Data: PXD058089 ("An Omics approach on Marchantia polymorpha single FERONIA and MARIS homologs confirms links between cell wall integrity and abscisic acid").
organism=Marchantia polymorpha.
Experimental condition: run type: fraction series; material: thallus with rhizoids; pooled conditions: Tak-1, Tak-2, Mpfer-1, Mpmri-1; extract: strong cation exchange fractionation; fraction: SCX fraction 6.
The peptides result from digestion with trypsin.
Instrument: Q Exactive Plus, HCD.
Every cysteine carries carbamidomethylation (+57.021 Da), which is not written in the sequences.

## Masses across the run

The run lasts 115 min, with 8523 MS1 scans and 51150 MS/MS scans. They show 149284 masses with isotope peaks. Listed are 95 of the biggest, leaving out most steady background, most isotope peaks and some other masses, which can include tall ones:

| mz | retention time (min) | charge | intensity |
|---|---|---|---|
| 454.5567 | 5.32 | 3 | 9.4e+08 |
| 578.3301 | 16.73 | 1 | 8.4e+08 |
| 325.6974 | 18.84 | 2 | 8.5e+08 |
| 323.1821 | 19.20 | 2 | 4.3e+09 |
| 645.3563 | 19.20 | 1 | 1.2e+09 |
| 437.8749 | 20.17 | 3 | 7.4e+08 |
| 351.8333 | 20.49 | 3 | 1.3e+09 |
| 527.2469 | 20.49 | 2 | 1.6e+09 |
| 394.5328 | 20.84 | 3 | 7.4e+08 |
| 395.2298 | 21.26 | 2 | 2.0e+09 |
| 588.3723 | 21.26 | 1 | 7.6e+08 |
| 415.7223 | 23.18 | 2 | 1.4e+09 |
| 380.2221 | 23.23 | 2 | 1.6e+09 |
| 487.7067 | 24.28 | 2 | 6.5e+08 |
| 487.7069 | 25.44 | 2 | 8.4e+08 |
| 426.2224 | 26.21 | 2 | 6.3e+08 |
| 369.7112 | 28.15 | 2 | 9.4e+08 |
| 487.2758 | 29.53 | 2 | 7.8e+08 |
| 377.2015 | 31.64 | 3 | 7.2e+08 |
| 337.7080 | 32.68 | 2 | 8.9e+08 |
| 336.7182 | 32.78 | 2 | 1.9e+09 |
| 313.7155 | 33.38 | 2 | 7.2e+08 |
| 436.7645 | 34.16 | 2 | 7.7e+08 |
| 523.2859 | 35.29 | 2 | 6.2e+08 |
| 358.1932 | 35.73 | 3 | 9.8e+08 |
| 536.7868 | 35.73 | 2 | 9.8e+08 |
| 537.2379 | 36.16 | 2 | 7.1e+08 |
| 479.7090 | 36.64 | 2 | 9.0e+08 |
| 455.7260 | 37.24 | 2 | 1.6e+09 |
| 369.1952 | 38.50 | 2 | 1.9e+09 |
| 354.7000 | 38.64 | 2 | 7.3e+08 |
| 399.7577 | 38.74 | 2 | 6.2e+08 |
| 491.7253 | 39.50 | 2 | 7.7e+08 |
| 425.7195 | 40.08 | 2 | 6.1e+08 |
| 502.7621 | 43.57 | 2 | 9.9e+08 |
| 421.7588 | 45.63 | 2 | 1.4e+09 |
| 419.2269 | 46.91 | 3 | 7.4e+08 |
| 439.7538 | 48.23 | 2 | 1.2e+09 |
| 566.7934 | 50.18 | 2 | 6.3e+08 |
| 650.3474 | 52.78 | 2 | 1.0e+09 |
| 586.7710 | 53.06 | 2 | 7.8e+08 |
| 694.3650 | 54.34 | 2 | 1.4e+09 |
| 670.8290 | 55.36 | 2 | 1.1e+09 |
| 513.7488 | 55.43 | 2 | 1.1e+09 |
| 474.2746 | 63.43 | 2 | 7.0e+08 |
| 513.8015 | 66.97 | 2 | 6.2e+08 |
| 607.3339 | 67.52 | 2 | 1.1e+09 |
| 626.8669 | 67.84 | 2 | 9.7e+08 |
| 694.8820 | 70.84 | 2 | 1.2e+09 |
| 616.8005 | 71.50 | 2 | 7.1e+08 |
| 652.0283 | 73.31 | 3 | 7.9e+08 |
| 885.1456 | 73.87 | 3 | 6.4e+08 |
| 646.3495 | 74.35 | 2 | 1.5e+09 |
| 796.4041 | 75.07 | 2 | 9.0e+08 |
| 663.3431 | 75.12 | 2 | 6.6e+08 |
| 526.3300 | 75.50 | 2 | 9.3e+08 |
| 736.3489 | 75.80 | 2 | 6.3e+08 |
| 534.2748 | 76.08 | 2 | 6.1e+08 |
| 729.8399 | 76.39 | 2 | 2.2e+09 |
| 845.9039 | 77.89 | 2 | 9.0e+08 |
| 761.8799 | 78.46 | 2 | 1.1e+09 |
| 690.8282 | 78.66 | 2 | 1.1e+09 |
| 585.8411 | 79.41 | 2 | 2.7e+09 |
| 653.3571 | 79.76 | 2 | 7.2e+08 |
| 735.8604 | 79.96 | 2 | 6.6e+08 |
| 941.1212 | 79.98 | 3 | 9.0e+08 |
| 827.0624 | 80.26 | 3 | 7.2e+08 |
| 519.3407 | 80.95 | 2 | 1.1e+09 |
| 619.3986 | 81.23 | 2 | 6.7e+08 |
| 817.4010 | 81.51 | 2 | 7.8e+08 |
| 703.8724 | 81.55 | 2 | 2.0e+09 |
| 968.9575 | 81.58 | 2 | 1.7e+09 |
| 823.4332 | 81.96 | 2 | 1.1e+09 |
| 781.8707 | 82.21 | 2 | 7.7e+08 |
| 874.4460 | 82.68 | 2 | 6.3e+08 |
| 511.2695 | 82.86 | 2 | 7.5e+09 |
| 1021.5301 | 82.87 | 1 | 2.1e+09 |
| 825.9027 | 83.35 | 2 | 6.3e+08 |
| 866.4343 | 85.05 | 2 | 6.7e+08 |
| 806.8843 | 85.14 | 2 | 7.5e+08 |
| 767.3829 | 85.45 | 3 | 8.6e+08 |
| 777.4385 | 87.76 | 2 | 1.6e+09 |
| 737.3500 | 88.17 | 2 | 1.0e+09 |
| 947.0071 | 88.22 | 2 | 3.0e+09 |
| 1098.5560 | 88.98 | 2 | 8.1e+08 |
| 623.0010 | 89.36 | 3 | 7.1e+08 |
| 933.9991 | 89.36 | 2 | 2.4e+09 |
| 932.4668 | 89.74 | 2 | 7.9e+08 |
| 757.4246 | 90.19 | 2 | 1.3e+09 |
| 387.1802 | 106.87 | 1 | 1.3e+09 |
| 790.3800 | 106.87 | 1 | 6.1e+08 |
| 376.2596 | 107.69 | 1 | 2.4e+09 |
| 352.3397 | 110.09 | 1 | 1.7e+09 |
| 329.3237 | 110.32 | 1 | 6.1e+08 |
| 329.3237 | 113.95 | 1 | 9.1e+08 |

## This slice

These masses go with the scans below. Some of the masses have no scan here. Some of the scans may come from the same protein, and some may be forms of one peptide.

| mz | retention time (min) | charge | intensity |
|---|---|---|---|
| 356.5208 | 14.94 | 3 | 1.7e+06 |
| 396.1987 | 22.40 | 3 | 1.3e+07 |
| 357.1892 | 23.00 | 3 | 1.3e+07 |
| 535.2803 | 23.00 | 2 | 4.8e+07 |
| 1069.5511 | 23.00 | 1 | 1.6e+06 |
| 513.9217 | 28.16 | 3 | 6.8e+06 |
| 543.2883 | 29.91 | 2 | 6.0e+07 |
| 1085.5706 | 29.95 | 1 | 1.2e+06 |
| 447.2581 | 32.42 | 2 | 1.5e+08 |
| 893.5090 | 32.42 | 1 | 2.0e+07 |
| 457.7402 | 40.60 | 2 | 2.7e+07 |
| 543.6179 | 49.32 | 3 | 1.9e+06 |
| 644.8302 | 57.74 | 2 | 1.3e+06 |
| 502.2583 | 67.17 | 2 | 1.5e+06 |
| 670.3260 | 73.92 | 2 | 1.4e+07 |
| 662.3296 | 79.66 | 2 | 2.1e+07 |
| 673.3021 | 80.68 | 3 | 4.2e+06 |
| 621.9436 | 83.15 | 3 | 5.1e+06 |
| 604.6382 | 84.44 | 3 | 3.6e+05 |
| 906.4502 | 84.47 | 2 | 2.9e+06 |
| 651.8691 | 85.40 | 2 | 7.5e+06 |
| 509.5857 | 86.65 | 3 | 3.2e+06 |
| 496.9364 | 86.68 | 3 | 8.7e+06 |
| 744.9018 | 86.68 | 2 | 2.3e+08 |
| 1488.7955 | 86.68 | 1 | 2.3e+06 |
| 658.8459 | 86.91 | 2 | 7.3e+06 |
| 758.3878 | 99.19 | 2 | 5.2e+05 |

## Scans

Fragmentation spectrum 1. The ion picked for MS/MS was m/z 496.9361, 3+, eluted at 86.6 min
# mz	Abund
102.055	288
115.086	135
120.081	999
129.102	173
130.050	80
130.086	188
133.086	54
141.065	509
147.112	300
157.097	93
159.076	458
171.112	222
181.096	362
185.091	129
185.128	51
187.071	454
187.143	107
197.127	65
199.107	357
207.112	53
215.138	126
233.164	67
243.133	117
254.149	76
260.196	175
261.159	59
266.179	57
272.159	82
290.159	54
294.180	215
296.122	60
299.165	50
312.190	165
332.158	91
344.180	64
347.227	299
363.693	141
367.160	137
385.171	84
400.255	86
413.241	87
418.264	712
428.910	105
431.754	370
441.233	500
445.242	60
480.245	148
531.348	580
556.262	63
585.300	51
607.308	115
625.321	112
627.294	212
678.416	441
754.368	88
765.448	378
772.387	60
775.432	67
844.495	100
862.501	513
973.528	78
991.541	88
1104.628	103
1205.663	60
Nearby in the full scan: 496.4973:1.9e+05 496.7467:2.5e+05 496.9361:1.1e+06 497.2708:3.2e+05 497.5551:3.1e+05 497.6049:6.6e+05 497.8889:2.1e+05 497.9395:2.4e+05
Ion assignments:
| m/z | ion |
|---|---|
| 147.112 | y1 |
| 260.196 | y2 |
| 347.227 | y3 |
| 418.264 | y4 |
| 531.348 | y5 |
| 266.179 | y5²⁺ |
| 678.416 | y6 |
| 765.448 | y7 |
| 862.501 | y8 |
| 431.754 | y8²⁺ |
| 991.541 | y9 |
| 1104.628 | y10 |
| 1205.663 | y11 |
| 187.071 | b2 |
| 385.171 | b4 |
| 627.294 | b6 |
| 129.102 | y1-H2O |
| 130.086 | y1-NH3 |
| 400.255 | y4-H2O |
| 844.495 | y8-H2O |
| 973.528 | y9-H2O |
| 367.160 | b4-H2O |
| 480.245 | b5-H2O |
| 159.076 | a2 |
| 157.097 | PS-CO internal |
| 171.112 | PT-CO internal |
| 181.096 | PT-H2O internal |
| 185.091 | PS internal |
| 185.128 | LA internal |
| 187.143 | TL-CO internal |
| 197.127 | TL-H2O internal |
| 199.107 | PT internal |
| 215.138 | TL internal |
| 233.164 | FL-CO internal |
| 243.133 | LE internal |
| 254.149 | LAS-H2O internal |
| 261.159 | FL internal |
| 272.159 | LAS internal |
| 294.180 | PTL-H2O internal |
| 312.190 | PTL internal |
| 332.158 | PSF internal |
| 344.180 | TLE internal |
| 441.233 | PTLE internal |
| 445.242 | PSFL internal |
| 625.321 | PTLEPS internal |
| 102.055 | immonium E |
| 120.081 | immonium F |
Peptide: ADPTLEPSFLASLK, firm, 99%

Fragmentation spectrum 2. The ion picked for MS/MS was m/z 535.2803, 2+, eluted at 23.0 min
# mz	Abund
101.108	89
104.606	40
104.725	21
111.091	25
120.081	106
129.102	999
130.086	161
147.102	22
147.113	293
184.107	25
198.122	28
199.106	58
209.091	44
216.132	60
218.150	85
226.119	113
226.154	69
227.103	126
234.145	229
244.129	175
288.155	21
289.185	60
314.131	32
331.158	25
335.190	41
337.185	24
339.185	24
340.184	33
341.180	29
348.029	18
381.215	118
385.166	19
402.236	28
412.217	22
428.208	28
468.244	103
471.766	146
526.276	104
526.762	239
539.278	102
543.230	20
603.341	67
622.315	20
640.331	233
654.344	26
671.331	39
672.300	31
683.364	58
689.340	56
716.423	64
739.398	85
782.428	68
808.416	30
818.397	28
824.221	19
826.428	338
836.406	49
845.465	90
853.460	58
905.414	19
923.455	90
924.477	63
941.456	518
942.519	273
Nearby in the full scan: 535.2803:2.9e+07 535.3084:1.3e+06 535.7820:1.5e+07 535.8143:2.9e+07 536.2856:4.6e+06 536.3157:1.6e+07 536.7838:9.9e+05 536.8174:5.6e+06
Ion assignments:
| m/z | ion |
|---|---|
| 147.113 | y1 |
| 234.145 | y2 |
| 381.215 | y3 |
| 468.244 | y4 |
| 539.278 | y5 |
| 640.331 | y6 |
| 739.398 | y7 |
| 826.428 | y8 |
| 941.456 | y9 |
| 244.129 | b2 |
| 331.158 | b3 |
| 689.340 | b7 |
| 836.406 | b8 |
| 923.455 | b9 |
| 129.102 | y1-H2O |
| 130.086 | y1-NH3 |
| 622.315 | y6-H2O |
| 808.416 | y8-H2O |
| 226.119 | b2-H2O |
| 227.103 | b2-NH3 |
| 314.131 | b3-NH3 |
| 412.217 | b4-H2O |
| 671.331 | b7-H2O |
| 818.397 | b8-H2O |
| 101.108 | a1 |
| 216.132 | a2 |
| 526.276 | parent-H2O²⁺ |
| 526.762 | parent-NH3²⁺ |
| 288.155 | SVT internal |
| 120.081 | immonium F |
Peptide: KDSVTASFSK, firm, 99%

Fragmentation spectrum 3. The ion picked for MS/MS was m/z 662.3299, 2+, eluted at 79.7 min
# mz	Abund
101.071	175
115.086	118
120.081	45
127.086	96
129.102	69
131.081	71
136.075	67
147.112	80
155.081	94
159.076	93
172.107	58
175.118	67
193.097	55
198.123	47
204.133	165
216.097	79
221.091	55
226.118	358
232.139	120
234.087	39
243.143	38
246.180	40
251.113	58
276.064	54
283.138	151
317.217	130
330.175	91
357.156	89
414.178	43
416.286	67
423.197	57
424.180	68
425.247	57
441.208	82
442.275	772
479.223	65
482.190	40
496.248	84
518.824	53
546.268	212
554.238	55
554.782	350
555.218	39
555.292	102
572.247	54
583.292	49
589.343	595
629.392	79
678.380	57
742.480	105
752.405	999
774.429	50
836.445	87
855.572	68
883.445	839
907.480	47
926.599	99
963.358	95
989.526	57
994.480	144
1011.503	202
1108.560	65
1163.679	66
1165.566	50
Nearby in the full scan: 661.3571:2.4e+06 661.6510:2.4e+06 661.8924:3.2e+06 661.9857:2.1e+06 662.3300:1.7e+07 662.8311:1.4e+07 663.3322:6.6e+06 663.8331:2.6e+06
Ion assignments:
| m/z | ion |
|---|---|
| 175.118 | y1 |
| 232.139 | y2 |
| 442.275 | y4 |
| 589.343 | y5 |
| 752.405 | y6 |
| 883.445 | y7 |
| 1011.503 | y8 |
| 1108.560 | y9 |
| 554.782 | y9²⁺ |
| 583.292 | y10²⁺ |
| 159.076 | b2 |
| 216.097 | b3 |
| 441.208 | b5 |
| 572.247 | b6 |
| 425.247 | y4-NH3 |
| 994.480 | y8-NH3 |
| 546.268 | y9-NH3²⁺ |
| 423.197 | b5-H2O |
| 424.180 | b5-NH3 |
| 554.238 | b6-H2O |
| 555.218 | b6-NH3 |
| 131.081 | a2 |
| 127.086 | GP-CO internal |
| 155.081 | GP internal |
| 198.123 | PQ-CO internal |
| 226.118 | PQ internal |
| 283.138 | GPQ internal |
| 357.156 | PQM internal |
| 414.178 | GPQM internal |
| 101.071 | immonium Q |
| 120.081 | immonium F |
| 136.075 | immonium Y |
Peptide: TGGPQMYFPLGR, firm, 99%

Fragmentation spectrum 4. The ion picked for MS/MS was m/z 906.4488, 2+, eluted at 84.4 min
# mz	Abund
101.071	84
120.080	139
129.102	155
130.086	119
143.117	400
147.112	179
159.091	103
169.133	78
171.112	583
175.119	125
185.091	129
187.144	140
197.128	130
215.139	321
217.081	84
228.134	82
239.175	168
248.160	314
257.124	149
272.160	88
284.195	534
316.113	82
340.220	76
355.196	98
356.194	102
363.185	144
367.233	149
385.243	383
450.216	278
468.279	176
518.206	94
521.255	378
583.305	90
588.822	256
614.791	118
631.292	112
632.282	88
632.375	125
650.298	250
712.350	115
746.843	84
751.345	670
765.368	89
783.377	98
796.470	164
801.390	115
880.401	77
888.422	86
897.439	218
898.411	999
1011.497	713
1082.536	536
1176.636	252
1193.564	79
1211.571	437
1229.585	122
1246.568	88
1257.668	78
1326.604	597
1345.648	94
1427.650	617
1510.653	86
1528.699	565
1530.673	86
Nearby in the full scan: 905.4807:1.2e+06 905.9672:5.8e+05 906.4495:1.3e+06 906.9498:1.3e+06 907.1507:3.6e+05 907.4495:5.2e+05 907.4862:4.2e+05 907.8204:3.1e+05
Ion assignments:
| m/z | ion |
|---|---|
| 147.112 | y1 |
| 248.160 | y2 |
| 363.185 | y3 |
| 450.216 | y4 |
| 521.255 | y5 |
| 650.298 | y6 |
| 751.345 | y7 |
| 898.411 | y8 |
| 1011.497 | y9 |
| 1082.536 | y10 |
| 1211.571 | y11 |
| 1326.604 | y12 |
| 1427.650 | y13 |
| 1528.699 | y14 |
| 171.112 | b2 |
| 284.195 | b3 |
| 385.243 | b4 |
| 801.390 | b8 |
| 129.102 | y1-H2O |
| 130.086 | y1-NH3 |
| 632.282 | y6-H2O |
| 880.401 | y8-H2O |
| 1193.564 | y11-H2O |
| 367.233 | b4-H2O |
| 468.279 | b5-H2O |
| 583.305 | b6-H2O |
| 712.350 | b7-H2O |
| 1345.648 | b13-NH3 |
| 143.117 | a2 |
| 897.439 | parent-H2O²⁺ |
| 187.144 | LT-CO internal |
| 197.128 | LT-H2O internal |
| 215.139 | LT internal |
| 217.081 | TD internal |
| 316.113 | DEA internal |
| 120.080 | immonium F |
Peptide: GLLTTDEALFTQ[Deamidated]ASDTK, firm, 99%

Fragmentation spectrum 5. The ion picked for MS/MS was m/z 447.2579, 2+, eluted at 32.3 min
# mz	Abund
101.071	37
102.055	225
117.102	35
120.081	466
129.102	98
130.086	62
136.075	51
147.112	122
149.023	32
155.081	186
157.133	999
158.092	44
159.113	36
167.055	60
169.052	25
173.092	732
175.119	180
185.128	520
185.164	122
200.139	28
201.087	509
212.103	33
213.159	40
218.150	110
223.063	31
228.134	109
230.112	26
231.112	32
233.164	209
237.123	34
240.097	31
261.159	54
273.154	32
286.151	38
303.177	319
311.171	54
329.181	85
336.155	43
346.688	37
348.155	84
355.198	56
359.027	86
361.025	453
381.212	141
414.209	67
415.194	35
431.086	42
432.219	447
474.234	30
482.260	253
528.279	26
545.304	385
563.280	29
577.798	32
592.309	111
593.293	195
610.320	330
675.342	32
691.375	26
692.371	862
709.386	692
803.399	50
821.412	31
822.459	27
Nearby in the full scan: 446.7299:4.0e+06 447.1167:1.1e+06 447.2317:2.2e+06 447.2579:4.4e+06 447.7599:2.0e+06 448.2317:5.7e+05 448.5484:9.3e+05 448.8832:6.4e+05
Ion assignments:
| m/z | ion |
|---|---|
| 147.112 | y1 |
| 218.150 | y2 |
| 381.212 | y3 |
| 482.260 | y4 |
| 610.320 | y5 |
| 709.386 | y6 |
| 355.198 | y6²⁺ |
| 185.128 | b2 |
| 129.102 | y1-H2O |
| 130.086 | y1-NH3 |
| 200.139 | y2-H2O |
| 592.309 | y5-H2O |
| 593.293 | y5-NH3 |
| 691.375 | y6-H2O |
| 346.688 | y6-NH3²⁺ |
| 157.133 | a2 |
| 185.164 | LV-CO internal |
| 212.103 | QT-H2O internal |
| 213.159 | LV internal |
| 228.134 | VQ internal |
| 230.112 | QT internal |
| 311.171 | VQT-H2O internal |
| 329.181 | VQT internal |
| 336.155 | TYA internal |
| 101.071 | immonium Q |
| 136.075 | immonium Y |
Peptide: ALVQTYAK, firm, 99%
Looks chimeric with: AEFIEQR, 2+, precursor 446.73. Ions: y1 175.119, b2 201.087, y2 303.177, b3 348.155, y3 432.219, y4 545.304, y5 692.371, y6 821.412

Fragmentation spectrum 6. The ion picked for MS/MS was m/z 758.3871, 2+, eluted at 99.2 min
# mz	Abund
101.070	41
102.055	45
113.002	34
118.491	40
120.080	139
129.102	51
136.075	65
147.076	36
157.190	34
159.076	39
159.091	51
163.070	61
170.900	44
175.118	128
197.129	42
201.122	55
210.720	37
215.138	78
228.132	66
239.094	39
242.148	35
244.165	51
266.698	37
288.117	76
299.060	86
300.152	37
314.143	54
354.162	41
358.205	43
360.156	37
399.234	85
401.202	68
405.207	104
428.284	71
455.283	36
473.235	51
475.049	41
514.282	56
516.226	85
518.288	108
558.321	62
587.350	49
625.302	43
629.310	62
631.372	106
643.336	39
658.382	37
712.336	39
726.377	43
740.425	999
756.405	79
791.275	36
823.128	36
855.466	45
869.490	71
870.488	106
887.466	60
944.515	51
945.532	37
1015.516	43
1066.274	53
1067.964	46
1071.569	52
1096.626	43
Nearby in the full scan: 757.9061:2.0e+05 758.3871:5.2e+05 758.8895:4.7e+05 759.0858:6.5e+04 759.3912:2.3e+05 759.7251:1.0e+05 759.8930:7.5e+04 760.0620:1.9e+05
Ion assignments: none
Peptide: no peptide assigned

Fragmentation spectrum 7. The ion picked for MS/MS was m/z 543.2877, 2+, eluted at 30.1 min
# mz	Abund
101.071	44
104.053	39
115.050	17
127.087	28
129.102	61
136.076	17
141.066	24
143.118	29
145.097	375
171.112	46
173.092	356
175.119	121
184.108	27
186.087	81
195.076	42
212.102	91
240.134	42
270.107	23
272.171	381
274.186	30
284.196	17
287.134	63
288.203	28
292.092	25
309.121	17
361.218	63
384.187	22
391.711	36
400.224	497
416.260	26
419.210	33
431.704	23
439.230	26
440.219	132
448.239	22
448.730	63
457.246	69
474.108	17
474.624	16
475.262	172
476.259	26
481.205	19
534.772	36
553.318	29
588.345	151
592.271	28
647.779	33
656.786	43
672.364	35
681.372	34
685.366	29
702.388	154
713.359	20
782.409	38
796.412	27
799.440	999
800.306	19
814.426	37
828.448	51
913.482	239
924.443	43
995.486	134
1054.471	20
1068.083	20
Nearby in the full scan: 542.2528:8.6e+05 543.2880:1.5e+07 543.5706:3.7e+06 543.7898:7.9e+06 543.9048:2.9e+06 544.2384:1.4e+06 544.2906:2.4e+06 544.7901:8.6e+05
Ion assignments:
| m/z | ion |
|---|---|
| 175.119 | y1 |
| 274.186 | y2 |
| 361.218 | y3 |
| 475.262 | y4 |
| 588.345 | y5 |
| 702.388 | y6 |
| 799.440 | y7 |
| 400.224 | y7²⁺ |
| 913.482 | y8 |
| 457.246 | y8²⁺ |
| 173.092 | b2 |
| 287.134 | b3 |
| 384.187 | b4 |
| 685.366 | y6-NH3 |
| 782.409 | y7-NH3 |
| 391.711 | y7-NH3²⁺ |
| 448.239 | y8-H2O²⁺ |
| 448.730 | y8-NH3²⁺ |
| 270.107 | b3-NH3 |
| 481.205 | b5-NH3 |
| 145.097 | a2 |
| 534.772 | parent-NH3²⁺ |
| 184.108 | NP-CO internal |
| 186.087 | AN internal |
| 212.102 | NP internal |
| 439.230 | NPNI internal |
Peptide: TANPNINSVR, firm, 99%

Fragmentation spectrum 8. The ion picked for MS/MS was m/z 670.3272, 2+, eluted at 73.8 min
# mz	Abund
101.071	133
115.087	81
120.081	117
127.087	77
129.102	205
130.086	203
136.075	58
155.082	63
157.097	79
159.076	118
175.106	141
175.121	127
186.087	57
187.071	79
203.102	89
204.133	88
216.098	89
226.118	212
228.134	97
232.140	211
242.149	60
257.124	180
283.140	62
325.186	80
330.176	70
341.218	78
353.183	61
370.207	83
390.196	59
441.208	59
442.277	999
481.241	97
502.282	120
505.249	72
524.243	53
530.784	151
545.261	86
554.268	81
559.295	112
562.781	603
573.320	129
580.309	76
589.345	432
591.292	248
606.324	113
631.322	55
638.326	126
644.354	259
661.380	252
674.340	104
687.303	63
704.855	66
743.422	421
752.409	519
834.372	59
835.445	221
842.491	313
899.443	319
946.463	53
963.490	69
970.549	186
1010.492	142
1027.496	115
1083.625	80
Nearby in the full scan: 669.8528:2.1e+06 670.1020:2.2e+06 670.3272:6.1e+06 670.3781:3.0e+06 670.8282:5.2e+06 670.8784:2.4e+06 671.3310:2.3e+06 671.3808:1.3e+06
Compared with scan 3, this peptide measures about 15.99 Da heavier. Recurring here: that scan's b2, b3, b5, y1, y2, y4, y5 and y6. Moved by the same mass, divided by the ion's charge: that scan's y7 to 899.443, y8 to 1027.496, y9²⁺ to 562.781, y10²⁺ to 591.292.
Ion assignments:
| m/z | ion |
|---|---|
| 175.121 | y1 |
| 232.140 | y2 |
| 442.277 | y4 |
| 589.345 | y5 |
| 752.409 | y6 |
| 899.443 | y7 |
| 1027.496 | y8 |
| 562.781 | y9²⁺ |
| 591.292 | y10²⁺ |
| 159.076 | b2 |
| 216.098 | b3 |
| 441.208 | b5 |
| 835.445 | y7-CH4SO |
| 530.784 | y9-CH4SO²⁺ |
| 554.268 | y9-NH3²⁺ |
| 559.295 | y10-CH4SO²⁺ |
| 524.243 | b6-CH4SO |
| 834.372 | b8-CH4SO |
| 638.326 | parent-CH4SO²⁺ |
| 127.087 | GP-CO internal |
| 155.082 | GP internal |
| 226.118 | PQ internal |
| 283.140 | GPQ internal |
| 101.071 | immonium Q |
| 120.081 | immonium F |
| 136.075 | immonium Y |
Peptide: TGGPQM[Oxidation]YFPLGR, firm, 99%
Looks chimeric with: QGALQVVAAPMVR, 2+, precursor 670.38. Ions: b2 186.087, b3 257.124, b4 370.207, y4 502.282, y5 573.320, y6 644.354, y7 743.422, y8 842.491, y9 970.549

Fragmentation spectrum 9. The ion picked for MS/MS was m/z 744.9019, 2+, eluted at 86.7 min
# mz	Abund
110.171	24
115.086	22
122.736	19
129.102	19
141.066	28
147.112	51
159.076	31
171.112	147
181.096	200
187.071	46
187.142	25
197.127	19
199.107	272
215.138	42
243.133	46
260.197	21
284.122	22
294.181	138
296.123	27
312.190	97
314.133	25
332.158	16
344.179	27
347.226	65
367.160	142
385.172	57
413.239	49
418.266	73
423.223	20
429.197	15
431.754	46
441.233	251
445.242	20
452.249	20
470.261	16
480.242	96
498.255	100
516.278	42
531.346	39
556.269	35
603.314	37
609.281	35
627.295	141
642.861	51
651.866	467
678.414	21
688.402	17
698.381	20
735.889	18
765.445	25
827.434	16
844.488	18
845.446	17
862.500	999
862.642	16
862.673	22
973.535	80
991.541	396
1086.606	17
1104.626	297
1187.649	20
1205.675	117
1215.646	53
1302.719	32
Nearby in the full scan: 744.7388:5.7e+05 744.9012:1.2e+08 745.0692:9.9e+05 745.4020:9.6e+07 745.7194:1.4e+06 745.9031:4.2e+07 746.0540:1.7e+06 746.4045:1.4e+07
The same neutral mass as scan 1, at another charge and at about the same time. Shared peaks include that scan's y5, y6, y7, y8, y8²⁺, y9, y10 and y11.
Ion assignments:
| m/z | ion |
|---|---|
| 147.112 | y1 |
| 260.197 | y2 |
| 347.226 | y3 |
| 418.266 | y4 |
| 531.346 | y5 |
| 678.414 | y6 |
| 765.445 | y7 |
| 862.500 | y8 |
| 431.754 | y8²⁺ |
| 991.541 | y9 |
| 1104.626 | y10 |
| 1205.675 | y11 |
| 1302.719 | y12 |
| 651.866 | y12²⁺ |
| 187.071 | b2 |
| 284.122 | b3 |
| 385.172 | b4 |
| 498.255 | b5 |
| 627.295 | b6 |
| 129.102 | y1-H2O |
| 844.488 | y8-H2O |
| 973.535 | y9-H2O |
| 1086.606 | y10-H2O |
| 1187.649 | y11-H2O |
| 642.861 | y12-H2O²⁺ |
| 367.160 | b4-H2O |
| 480.242 | b5-H2O |
| 609.281 | b6-H2O |
| 159.076 | a2 |
| 470.261 | a5 |
| 735.889 | parent-H2O²⁺ |
| 171.112 | PT-CO internal |
| 181.096 | PT-H2O internal |
| 187.142 | TL-CO internal |
| 197.127 | TL-H2O internal |
| 199.107 | PT internal |
| 215.138 | TL internal |
| 243.133 | LE internal |
| 294.181 | PTL-H2O internal |
| 296.123 | DPT-H2O internal |
| 312.190 | PTL internal |
| 314.133 | DPT internal |
| 332.158 | PSF internal |
| 344.179 | TLE internal |
| 441.233 | PTLE internal |
| 445.242 | PSFL internal |
| 516.278 | PSFLA internal |
| 603.314 | PSFLAS internal |
Peptide: ADPTLEPSFLASLK, firm, 99%

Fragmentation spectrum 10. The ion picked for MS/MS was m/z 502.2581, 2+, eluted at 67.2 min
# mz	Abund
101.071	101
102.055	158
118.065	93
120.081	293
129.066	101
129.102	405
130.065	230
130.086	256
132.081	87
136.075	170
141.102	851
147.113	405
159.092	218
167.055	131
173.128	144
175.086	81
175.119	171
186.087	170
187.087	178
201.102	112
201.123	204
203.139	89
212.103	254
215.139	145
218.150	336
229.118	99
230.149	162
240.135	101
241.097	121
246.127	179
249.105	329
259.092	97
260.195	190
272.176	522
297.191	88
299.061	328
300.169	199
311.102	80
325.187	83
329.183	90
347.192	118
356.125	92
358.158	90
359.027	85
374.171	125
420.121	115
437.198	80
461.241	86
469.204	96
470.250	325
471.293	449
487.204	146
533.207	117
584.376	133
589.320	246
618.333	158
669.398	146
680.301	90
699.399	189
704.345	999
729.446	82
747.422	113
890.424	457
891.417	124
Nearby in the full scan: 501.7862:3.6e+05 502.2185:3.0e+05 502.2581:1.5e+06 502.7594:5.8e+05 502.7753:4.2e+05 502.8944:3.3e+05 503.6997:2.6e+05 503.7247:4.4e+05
Ion assignments:
| m/z | ion |
|---|---|
| 147.113 | y1 |
| 218.150 | y2 |
| 347.192 | y3 |
| 589.320 | y5 |
| 704.345 | y6 |
| 890.424 | y7 |
| 300.169 | b2 |
| 129.102 | y1-H2O |
| 130.086 | y1-NH3 |
| 201.123 | y2-NH3 |
| 329.183 | y3-H2O |
| 437.198 | y7-NH3²⁺ |
| 272.176 | a2 |
| 358.158 | DLE internal |
| 487.204 | DLEE internal |
| 102.055 | immonium E |
| 159.092 | immonium W |
Peptide: LWDLEEAK, firm, 99%

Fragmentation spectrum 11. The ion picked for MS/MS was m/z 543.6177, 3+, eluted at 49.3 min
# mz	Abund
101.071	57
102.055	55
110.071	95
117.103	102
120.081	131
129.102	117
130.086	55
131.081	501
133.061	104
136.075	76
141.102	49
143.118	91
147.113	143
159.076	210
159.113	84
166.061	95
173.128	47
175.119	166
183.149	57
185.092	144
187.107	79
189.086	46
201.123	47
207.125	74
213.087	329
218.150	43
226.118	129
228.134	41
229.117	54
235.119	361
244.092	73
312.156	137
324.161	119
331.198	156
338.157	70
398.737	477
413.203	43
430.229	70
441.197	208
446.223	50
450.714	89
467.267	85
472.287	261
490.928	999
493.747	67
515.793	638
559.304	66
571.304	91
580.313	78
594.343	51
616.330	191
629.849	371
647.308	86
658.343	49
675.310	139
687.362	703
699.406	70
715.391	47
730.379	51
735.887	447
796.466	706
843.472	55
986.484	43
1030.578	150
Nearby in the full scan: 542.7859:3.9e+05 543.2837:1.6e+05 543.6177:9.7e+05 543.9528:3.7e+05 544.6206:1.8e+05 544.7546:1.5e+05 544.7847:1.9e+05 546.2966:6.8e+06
Ion assignments:
| m/z | ion |
|---|---|
| 175.119 | y1 |
| 472.287 | y4 |
| 796.466 | y7 |
| 398.737 | y7²⁺ |
| 467.267 | y8²⁺ |
| 1030.578 | y9 |
| 515.793 | y9²⁺ |
| 580.313 | y10²⁺ |
| 629.849 | y11²⁺ |
| 687.362 | y12²⁺ |
| 735.887 | y13²⁺ |
| 490.928 | y13³⁺ |
| 159.076 | b2 |
| 571.304 | y10-H2O²⁺ |
| 131.081 | a2 |
| 228.134 | a3 |
| 173.128 | VT-CO internal |
| 185.092 | PD-CO internal |
| 201.123 | VT internal |
| 207.125 | PH-CO internal |
| 213.087 | PD internal |
| 226.118 | PQ internal |
| 229.117 | VE internal |
| 235.119 | PH internal |
| 312.156 | PDV internal |
| 441.197 | PDVE internal |
| 675.310 | PDVEPH internal |
| 101.071 | immonium Q |
| 102.055 | immonium E |
| 110.071 | immonium H |
Peptide: SAPDVEPHPQVPVTR, firm, 99%

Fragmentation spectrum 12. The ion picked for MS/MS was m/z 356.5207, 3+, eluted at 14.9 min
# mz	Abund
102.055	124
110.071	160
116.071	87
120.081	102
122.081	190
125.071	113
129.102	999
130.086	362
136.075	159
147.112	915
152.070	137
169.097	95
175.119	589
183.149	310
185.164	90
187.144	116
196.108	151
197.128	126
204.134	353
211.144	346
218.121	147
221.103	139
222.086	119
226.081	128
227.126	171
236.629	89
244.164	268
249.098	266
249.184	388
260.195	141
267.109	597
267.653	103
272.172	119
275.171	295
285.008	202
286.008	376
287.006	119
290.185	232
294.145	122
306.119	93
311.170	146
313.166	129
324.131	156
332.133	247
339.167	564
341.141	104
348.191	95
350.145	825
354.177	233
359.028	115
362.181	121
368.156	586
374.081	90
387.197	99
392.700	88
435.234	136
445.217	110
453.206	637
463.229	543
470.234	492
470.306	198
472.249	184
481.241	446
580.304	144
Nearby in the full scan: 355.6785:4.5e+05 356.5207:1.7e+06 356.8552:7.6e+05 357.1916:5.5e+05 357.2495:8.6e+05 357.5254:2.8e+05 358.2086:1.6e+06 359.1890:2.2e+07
Ion assignments: none
Peptide: not identified

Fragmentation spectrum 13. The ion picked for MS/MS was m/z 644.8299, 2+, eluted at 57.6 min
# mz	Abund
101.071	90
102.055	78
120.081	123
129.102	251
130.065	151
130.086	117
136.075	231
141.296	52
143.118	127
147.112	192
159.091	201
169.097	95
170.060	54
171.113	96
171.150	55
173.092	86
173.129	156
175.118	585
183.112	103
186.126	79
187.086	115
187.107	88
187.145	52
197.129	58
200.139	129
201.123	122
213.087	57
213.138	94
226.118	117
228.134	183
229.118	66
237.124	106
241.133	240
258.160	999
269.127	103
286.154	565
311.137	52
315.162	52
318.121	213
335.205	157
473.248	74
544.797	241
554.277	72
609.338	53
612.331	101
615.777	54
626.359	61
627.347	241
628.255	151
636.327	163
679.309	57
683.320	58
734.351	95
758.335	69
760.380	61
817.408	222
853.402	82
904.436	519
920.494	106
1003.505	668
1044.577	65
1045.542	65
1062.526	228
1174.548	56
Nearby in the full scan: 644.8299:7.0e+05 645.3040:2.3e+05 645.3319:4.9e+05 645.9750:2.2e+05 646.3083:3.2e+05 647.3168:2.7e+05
Ion assignments:
| m/z | ion |
|---|---|
| 147.112 | y1 |
| 760.380 | y7 |
| 817.408 | y8 |
| 904.436 | y9 |
| 1003.505 | y10 |
| 286.154 | b2 |
| 129.102 | y1-H2O |
| 130.086 | y1-NH3 |
| 258.160 | a2 |
| 102.055 | immonium E |
| 159.091 | immonium W |
Peptide: WVVSGGEDNVVK, good, 90%

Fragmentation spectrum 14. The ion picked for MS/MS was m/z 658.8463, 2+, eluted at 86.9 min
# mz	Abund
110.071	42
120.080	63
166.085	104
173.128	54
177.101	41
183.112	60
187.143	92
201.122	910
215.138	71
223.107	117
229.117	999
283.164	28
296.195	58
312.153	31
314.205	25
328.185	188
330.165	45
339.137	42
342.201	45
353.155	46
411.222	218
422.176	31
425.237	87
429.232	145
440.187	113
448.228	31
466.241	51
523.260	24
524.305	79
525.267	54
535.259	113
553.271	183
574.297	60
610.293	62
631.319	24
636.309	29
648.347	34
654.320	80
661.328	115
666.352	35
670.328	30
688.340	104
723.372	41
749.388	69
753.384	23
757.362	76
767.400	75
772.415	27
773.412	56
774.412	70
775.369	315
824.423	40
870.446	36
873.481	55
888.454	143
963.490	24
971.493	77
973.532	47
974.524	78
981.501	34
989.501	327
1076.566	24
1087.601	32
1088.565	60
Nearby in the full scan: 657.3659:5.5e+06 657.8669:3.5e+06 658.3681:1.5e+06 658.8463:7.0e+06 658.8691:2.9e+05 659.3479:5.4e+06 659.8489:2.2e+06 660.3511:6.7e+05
Ion assignments:
| m/z | ion |
|---|---|
| 166.085 | y1 |
| 223.107 | y2 |
| 574.297 | y5 |
| 631.319 | y6 |
| 688.340 | y7 |
| 775.369 | y8 |
| 888.454 | y9 |
| 989.501 | y10 |
| 1088.565 | y11 |
| 229.117 | b2 |
| 328.185 | b3 |
| 429.232 | b4 |
| 981.501 | b10 |
| 670.328 | y7-H2O |
| 757.362 | y8-H2O |
| 870.446 | y9-H2O |
| 971.493 | y10-H2O |
| 411.222 | b4-H2O |
| 524.305 | b5-H2O |
| 963.490 | b10-H2O |
| 1076.566 | b11-H2O |
| 201.122 | a2 |
| 187.143 | TL-CO internal |
| 215.138 | TL internal |
| 296.195 | LVT-H2O internal |
| 314.205 | LVT internal |
| 339.137 | SGGH internal |
| 353.155 | GGHT internal |
| 110.071 | immonium H |
| 120.080 | immonium F |
Peptide: DLVTLSGGHTLGF, firm, 99%

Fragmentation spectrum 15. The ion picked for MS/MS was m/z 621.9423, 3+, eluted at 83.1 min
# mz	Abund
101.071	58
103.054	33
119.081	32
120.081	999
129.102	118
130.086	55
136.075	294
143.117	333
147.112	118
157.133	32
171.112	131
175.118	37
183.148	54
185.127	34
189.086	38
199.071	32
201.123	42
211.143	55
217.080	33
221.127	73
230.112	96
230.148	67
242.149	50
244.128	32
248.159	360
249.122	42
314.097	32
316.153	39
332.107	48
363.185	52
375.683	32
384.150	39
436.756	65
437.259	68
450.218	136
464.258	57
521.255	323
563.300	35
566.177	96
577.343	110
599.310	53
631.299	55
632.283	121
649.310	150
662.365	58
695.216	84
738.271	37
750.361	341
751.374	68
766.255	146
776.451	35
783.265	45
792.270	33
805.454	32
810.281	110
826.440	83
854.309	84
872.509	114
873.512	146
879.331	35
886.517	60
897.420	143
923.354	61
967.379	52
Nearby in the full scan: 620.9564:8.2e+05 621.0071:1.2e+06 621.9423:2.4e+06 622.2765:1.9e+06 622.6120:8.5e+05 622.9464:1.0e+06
Compared with scan 4, this peptide measures about 51.92 Da heavier. Shared peaks include scan 4's b2, y1, y2, y3, y4 and y5.
Ion assignments:
| m/z | ion |
|---|---|
| 147.112 | y1 |
| 248.159 | y2 |
| 363.185 | y3 |
| 450.218 | y4 |
| 521.255 | y5 |
| 649.310 | y6 |
| 750.361 | y7 |
| 375.683 | y7²⁺ |
| 897.420 | y8 |
| 171.112 | b2 |
| 783.265 | b7 |
| 854.309 | b8 |
| 967.379 | b9 |
| 129.102 | y1-H2O |
| 130.086 | y1-NH3 |
| 230.148 | y2-H2O |
| 631.299 | y6-H2O |
| 632.283 | y6-NH3 |
| 316.153 | y6-H2O²⁺ |
| 143.117 | a2 |
| 157.133 | AL-CO internal |
| 185.127 | AL internal |
| 189.086 | DT-CO internal |
| 199.071 | DT-H2O internal |
| 217.080 | DT internal |
| 221.127 | FT-CO internal |
| 230.112 | TQ internal |
| 249.122 | FT internal |
| 101.071 | immonium Q |
| 120.081 | immonium F |
Peptide: GLLTTDEALFTQASDTK and an iron(III) ion in place of three protons (+52.911 Da), position not fixed by the fragments, good, 90%

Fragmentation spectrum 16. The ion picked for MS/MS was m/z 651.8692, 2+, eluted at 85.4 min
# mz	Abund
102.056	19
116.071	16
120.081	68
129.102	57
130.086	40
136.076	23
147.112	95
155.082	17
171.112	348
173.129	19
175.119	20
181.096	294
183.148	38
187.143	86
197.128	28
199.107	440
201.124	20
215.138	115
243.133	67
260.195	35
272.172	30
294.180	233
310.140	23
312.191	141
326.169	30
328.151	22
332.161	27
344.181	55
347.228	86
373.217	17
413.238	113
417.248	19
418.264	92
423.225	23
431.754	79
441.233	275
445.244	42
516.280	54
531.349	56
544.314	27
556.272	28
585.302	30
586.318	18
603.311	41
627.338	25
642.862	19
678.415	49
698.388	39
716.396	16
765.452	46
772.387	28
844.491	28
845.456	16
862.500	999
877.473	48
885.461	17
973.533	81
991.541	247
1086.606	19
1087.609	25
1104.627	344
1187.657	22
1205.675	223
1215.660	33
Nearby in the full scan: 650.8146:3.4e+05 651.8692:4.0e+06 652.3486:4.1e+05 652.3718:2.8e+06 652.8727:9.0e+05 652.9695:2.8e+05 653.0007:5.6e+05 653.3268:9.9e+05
Relative to scan 1, this peptide measures about 186.06 Da lighter. Recurring here: scan 1's y5, y6, y7, y8, y8²⁺, y9, y10 and y11. Shifted by that mass: scan 1's b4 to 199.107 (b2 here), b6 to 441.233 (b4 here).
Ion assignments:
| m/z | ion |
|---|---|
| 147.112 | y1 |
| 260.195 | y2 |
| 347.228 | y3 |
| 418.264 | y4 |
| 531.349 | y5 |
| 678.415 | y6 |
| 765.452 | y7 |
| 862.500 | y8 |
| 431.754 | y8²⁺ |
| 991.541 | y9 |
| 1104.627 | y10 |
| 1205.675 | y11 |
| 199.107 | b2 |
| 312.191 | b3 |
| 441.233 | b4 |
| 772.387 | b7 |
| 885.461 | b8 |
| 129.102 | y1-H2O |
| 130.086 | y1-NH3 |
| 844.491 | y8-H2O |
| 973.533 | y9-H2O |
| 1086.606 | y10-H2O |
| 1087.609 | y10-NH3 |
| 1187.657 | y11-H2O |
| 181.096 | b2-H2O |
| 294.180 | b3-H2O |
| 423.225 | b4-H2O |
| 171.112 | a2 |
| 413.238 | a4 |
| 642.862 | parent-H2O²⁺ |
| 173.129 | SL-CO internal |
| 187.143 | TL-CO internal |
| 197.128 | TL-H2O internal |
| 201.124 | SL internal |
| 215.138 | TL internal |
| 243.133 | LE internal |
| 326.169 | TLE-H2O internal |
| 332.161 | PSF internal |
| 344.181 | TLE internal |
| 445.244 | PSFL internal |
| 516.280 | PSFLA internal |
| 603.311 | PSFLAS internal |
| 102.056 | immonium E |
| 120.081 | immonium F |
Peptide: PTLEPSFLASLK, firm, 99%

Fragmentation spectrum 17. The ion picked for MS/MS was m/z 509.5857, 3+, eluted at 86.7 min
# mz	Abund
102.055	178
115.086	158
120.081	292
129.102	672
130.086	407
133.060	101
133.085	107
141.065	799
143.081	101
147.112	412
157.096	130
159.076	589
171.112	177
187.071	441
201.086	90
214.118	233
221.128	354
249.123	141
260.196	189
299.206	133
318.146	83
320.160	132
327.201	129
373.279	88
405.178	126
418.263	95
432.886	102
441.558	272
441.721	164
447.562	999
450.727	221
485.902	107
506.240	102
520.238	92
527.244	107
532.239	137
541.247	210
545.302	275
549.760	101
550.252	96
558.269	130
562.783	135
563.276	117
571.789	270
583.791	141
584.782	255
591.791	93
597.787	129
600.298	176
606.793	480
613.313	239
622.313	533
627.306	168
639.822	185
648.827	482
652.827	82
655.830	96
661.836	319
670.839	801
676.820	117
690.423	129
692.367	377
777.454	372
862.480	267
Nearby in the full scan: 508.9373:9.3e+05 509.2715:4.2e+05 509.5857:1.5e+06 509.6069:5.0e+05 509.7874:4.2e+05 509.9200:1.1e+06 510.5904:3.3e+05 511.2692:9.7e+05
Ion assignments: none
Peptide: unassigned

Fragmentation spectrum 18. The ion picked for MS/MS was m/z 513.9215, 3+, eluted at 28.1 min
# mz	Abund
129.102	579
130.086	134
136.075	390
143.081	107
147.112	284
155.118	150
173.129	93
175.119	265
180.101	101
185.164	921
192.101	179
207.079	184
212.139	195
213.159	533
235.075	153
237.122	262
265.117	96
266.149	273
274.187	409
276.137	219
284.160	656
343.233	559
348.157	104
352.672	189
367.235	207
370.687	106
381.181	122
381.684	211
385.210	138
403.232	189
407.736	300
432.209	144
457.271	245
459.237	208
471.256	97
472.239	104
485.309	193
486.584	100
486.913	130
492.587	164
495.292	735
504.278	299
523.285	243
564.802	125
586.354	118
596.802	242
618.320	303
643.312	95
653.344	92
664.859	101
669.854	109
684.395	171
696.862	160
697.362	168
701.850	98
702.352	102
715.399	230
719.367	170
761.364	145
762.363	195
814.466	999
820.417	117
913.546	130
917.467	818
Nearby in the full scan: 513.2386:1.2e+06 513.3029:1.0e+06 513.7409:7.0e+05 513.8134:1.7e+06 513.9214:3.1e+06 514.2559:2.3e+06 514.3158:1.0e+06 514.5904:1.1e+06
Ion assignments:
| m/z | ion |
|---|---|
| 175.119 | y1 |
| 274.187 | y2 |
| 403.232 | y3 |
| 504.278 | y4 |
| 618.320 | y5 |
| 719.367 | y6 |
| 820.417 | y7 |
| 917.467 | y8 |
| 459.237 | y8²⁺ |
| 523.285 | y9²⁺ |
| 596.802 | y10²⁺ |
| 653.344 | y11²⁺ |
| 696.862 | y12²⁺ |
| 235.075 | b2 |
| 348.157 | b3 |
| 564.802 | y10-CH4SO²⁺ |
| 664.859 | y12-CH4SO²⁺ |
| 284.160 | b3-CH4SO |
| 207.079 | a2 |
| 492.587 | parent-CH4SO³⁺ |
| 697.362 | y12²⁺ 13C |
Peptide: M[Oxidation]SLM[Oxidation]KPTTNTEVR, firm, 99%
Looks chimeric with: IVVEKDPVK, 2+, precursor 513.81. Ions: y1 147.112, b2 213.159, y3 343.233, y5 586.354, b6 684.395, y6 715.399, y7 814.466

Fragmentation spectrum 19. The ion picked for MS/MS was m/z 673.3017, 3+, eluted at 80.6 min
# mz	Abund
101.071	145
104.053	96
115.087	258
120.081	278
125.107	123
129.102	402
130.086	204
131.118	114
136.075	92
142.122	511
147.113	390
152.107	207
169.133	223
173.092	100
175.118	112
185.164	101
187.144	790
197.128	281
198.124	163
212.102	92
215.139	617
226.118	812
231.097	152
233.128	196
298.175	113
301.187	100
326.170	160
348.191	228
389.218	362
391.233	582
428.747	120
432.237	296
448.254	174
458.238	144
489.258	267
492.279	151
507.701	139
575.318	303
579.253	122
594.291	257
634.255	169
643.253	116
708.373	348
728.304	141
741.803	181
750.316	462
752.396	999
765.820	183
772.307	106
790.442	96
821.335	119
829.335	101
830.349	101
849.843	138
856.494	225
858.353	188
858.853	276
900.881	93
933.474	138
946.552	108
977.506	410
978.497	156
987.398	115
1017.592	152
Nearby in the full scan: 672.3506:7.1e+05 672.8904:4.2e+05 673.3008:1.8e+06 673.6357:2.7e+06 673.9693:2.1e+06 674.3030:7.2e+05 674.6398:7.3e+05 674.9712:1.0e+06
Ion assignments: none
Peptide: unknown

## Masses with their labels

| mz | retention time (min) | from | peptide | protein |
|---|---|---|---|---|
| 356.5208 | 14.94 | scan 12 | not assigned | - |
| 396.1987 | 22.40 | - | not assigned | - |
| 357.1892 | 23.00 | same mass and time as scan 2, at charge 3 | KDSVTASFSK | Peroxidase (A0A176WD29) |
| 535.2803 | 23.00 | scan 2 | KDSVTASFSK | Peroxidase (A0A176WD29) |
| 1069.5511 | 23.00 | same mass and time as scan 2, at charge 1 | KDSVTASFSK | Peroxidase (A0A176WD29) |
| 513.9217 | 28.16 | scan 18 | M[Oxidation]SLM[Oxidation]KPTTNTEVR | Peroxidase (A0A176WD29) |
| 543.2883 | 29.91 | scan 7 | TANPNINSVR | Peroxidase (A0A176WD29) |
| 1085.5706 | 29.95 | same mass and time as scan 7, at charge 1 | TANPNINSVR | Peroxidase (A0A176WD29) |
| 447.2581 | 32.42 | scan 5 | ALVQTYAK | Peroxidase (A0A176WD29) |
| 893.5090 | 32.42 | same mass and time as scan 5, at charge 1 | ALVQTYAK | Peroxidase (A0A176WD29) |
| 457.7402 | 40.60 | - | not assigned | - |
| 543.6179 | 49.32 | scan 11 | SAPDVEPHPQVPVTR | Katanin p80 WD40 repeat-containing subunit B1 homolog (A0A176WHS6) |
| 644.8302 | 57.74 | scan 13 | WVVSGGEDNVVK | Katanin p80 WD40 repeat-containing subunit B1 homolog (A0A176WHS6) |
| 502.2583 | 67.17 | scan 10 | LWDLEEAK | Katanin p80 WD40 repeat-containing subunit B1 homolog (A0A176WHS6) |
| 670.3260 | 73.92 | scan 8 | TGGPQM[Oxidation]YFPLGR | Peroxidase (A0A176WD29) |
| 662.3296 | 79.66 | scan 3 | TGGPQMYFPLGR | Peroxidase (A0A176WD29) |
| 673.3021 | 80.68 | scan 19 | not assigned | - |
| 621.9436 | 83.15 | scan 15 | GLLTTDEALFTQASDTK with an iron(III) ion in place of three protons (+52.911 Da) (unlocalised) | Peroxidase (A0A176WD29) |
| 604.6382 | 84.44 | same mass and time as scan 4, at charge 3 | GLLTTDEALFTQ[Deamidated]ASDTK | Peroxidase (A0A176WD29) |
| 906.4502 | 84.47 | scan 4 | GLLTTDEALFTQ[Deamidated]ASDTK | Peroxidase (A0A176WD29) |
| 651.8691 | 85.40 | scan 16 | PTLEPSFLASLK | Peroxidase (A0A176WD29) |
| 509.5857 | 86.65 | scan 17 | not assigned | - |
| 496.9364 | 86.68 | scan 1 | ADPTLEPSFLASLK | Peroxidase (A0A176WD29) |
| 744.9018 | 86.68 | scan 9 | ADPTLEPSFLASLK | Peroxidase (A0A176WD29) |
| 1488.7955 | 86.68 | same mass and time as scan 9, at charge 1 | ADPTLEPSFLASLK | Peroxidase (A0A176WD29) |
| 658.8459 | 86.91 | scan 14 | DLVTLSGGHTLGF | Peroxidase (A0A176WD29) |
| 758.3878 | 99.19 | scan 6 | not assigned | - |

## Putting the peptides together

- Scans 1, 2, 3, 4, 5, 7, 8, 9, 14, 15, 16 and 18: 9 peptides of Peroxidase (AXG93_2956s1350, A0A176WD29). These scans cover residues 98-107, 144-165, 193-205, 224-237, 272-296 and 312-324 of its 348 residues.
- Scans 10, 11 and 13: 3 peptides of Katanin p80 WD40 repeat-containing subunit B1 homolog (AXG93_2834s1130, A0A176WHS6). These scans cover residues 97-104, 169-180 and 442-456 of its 832 residues.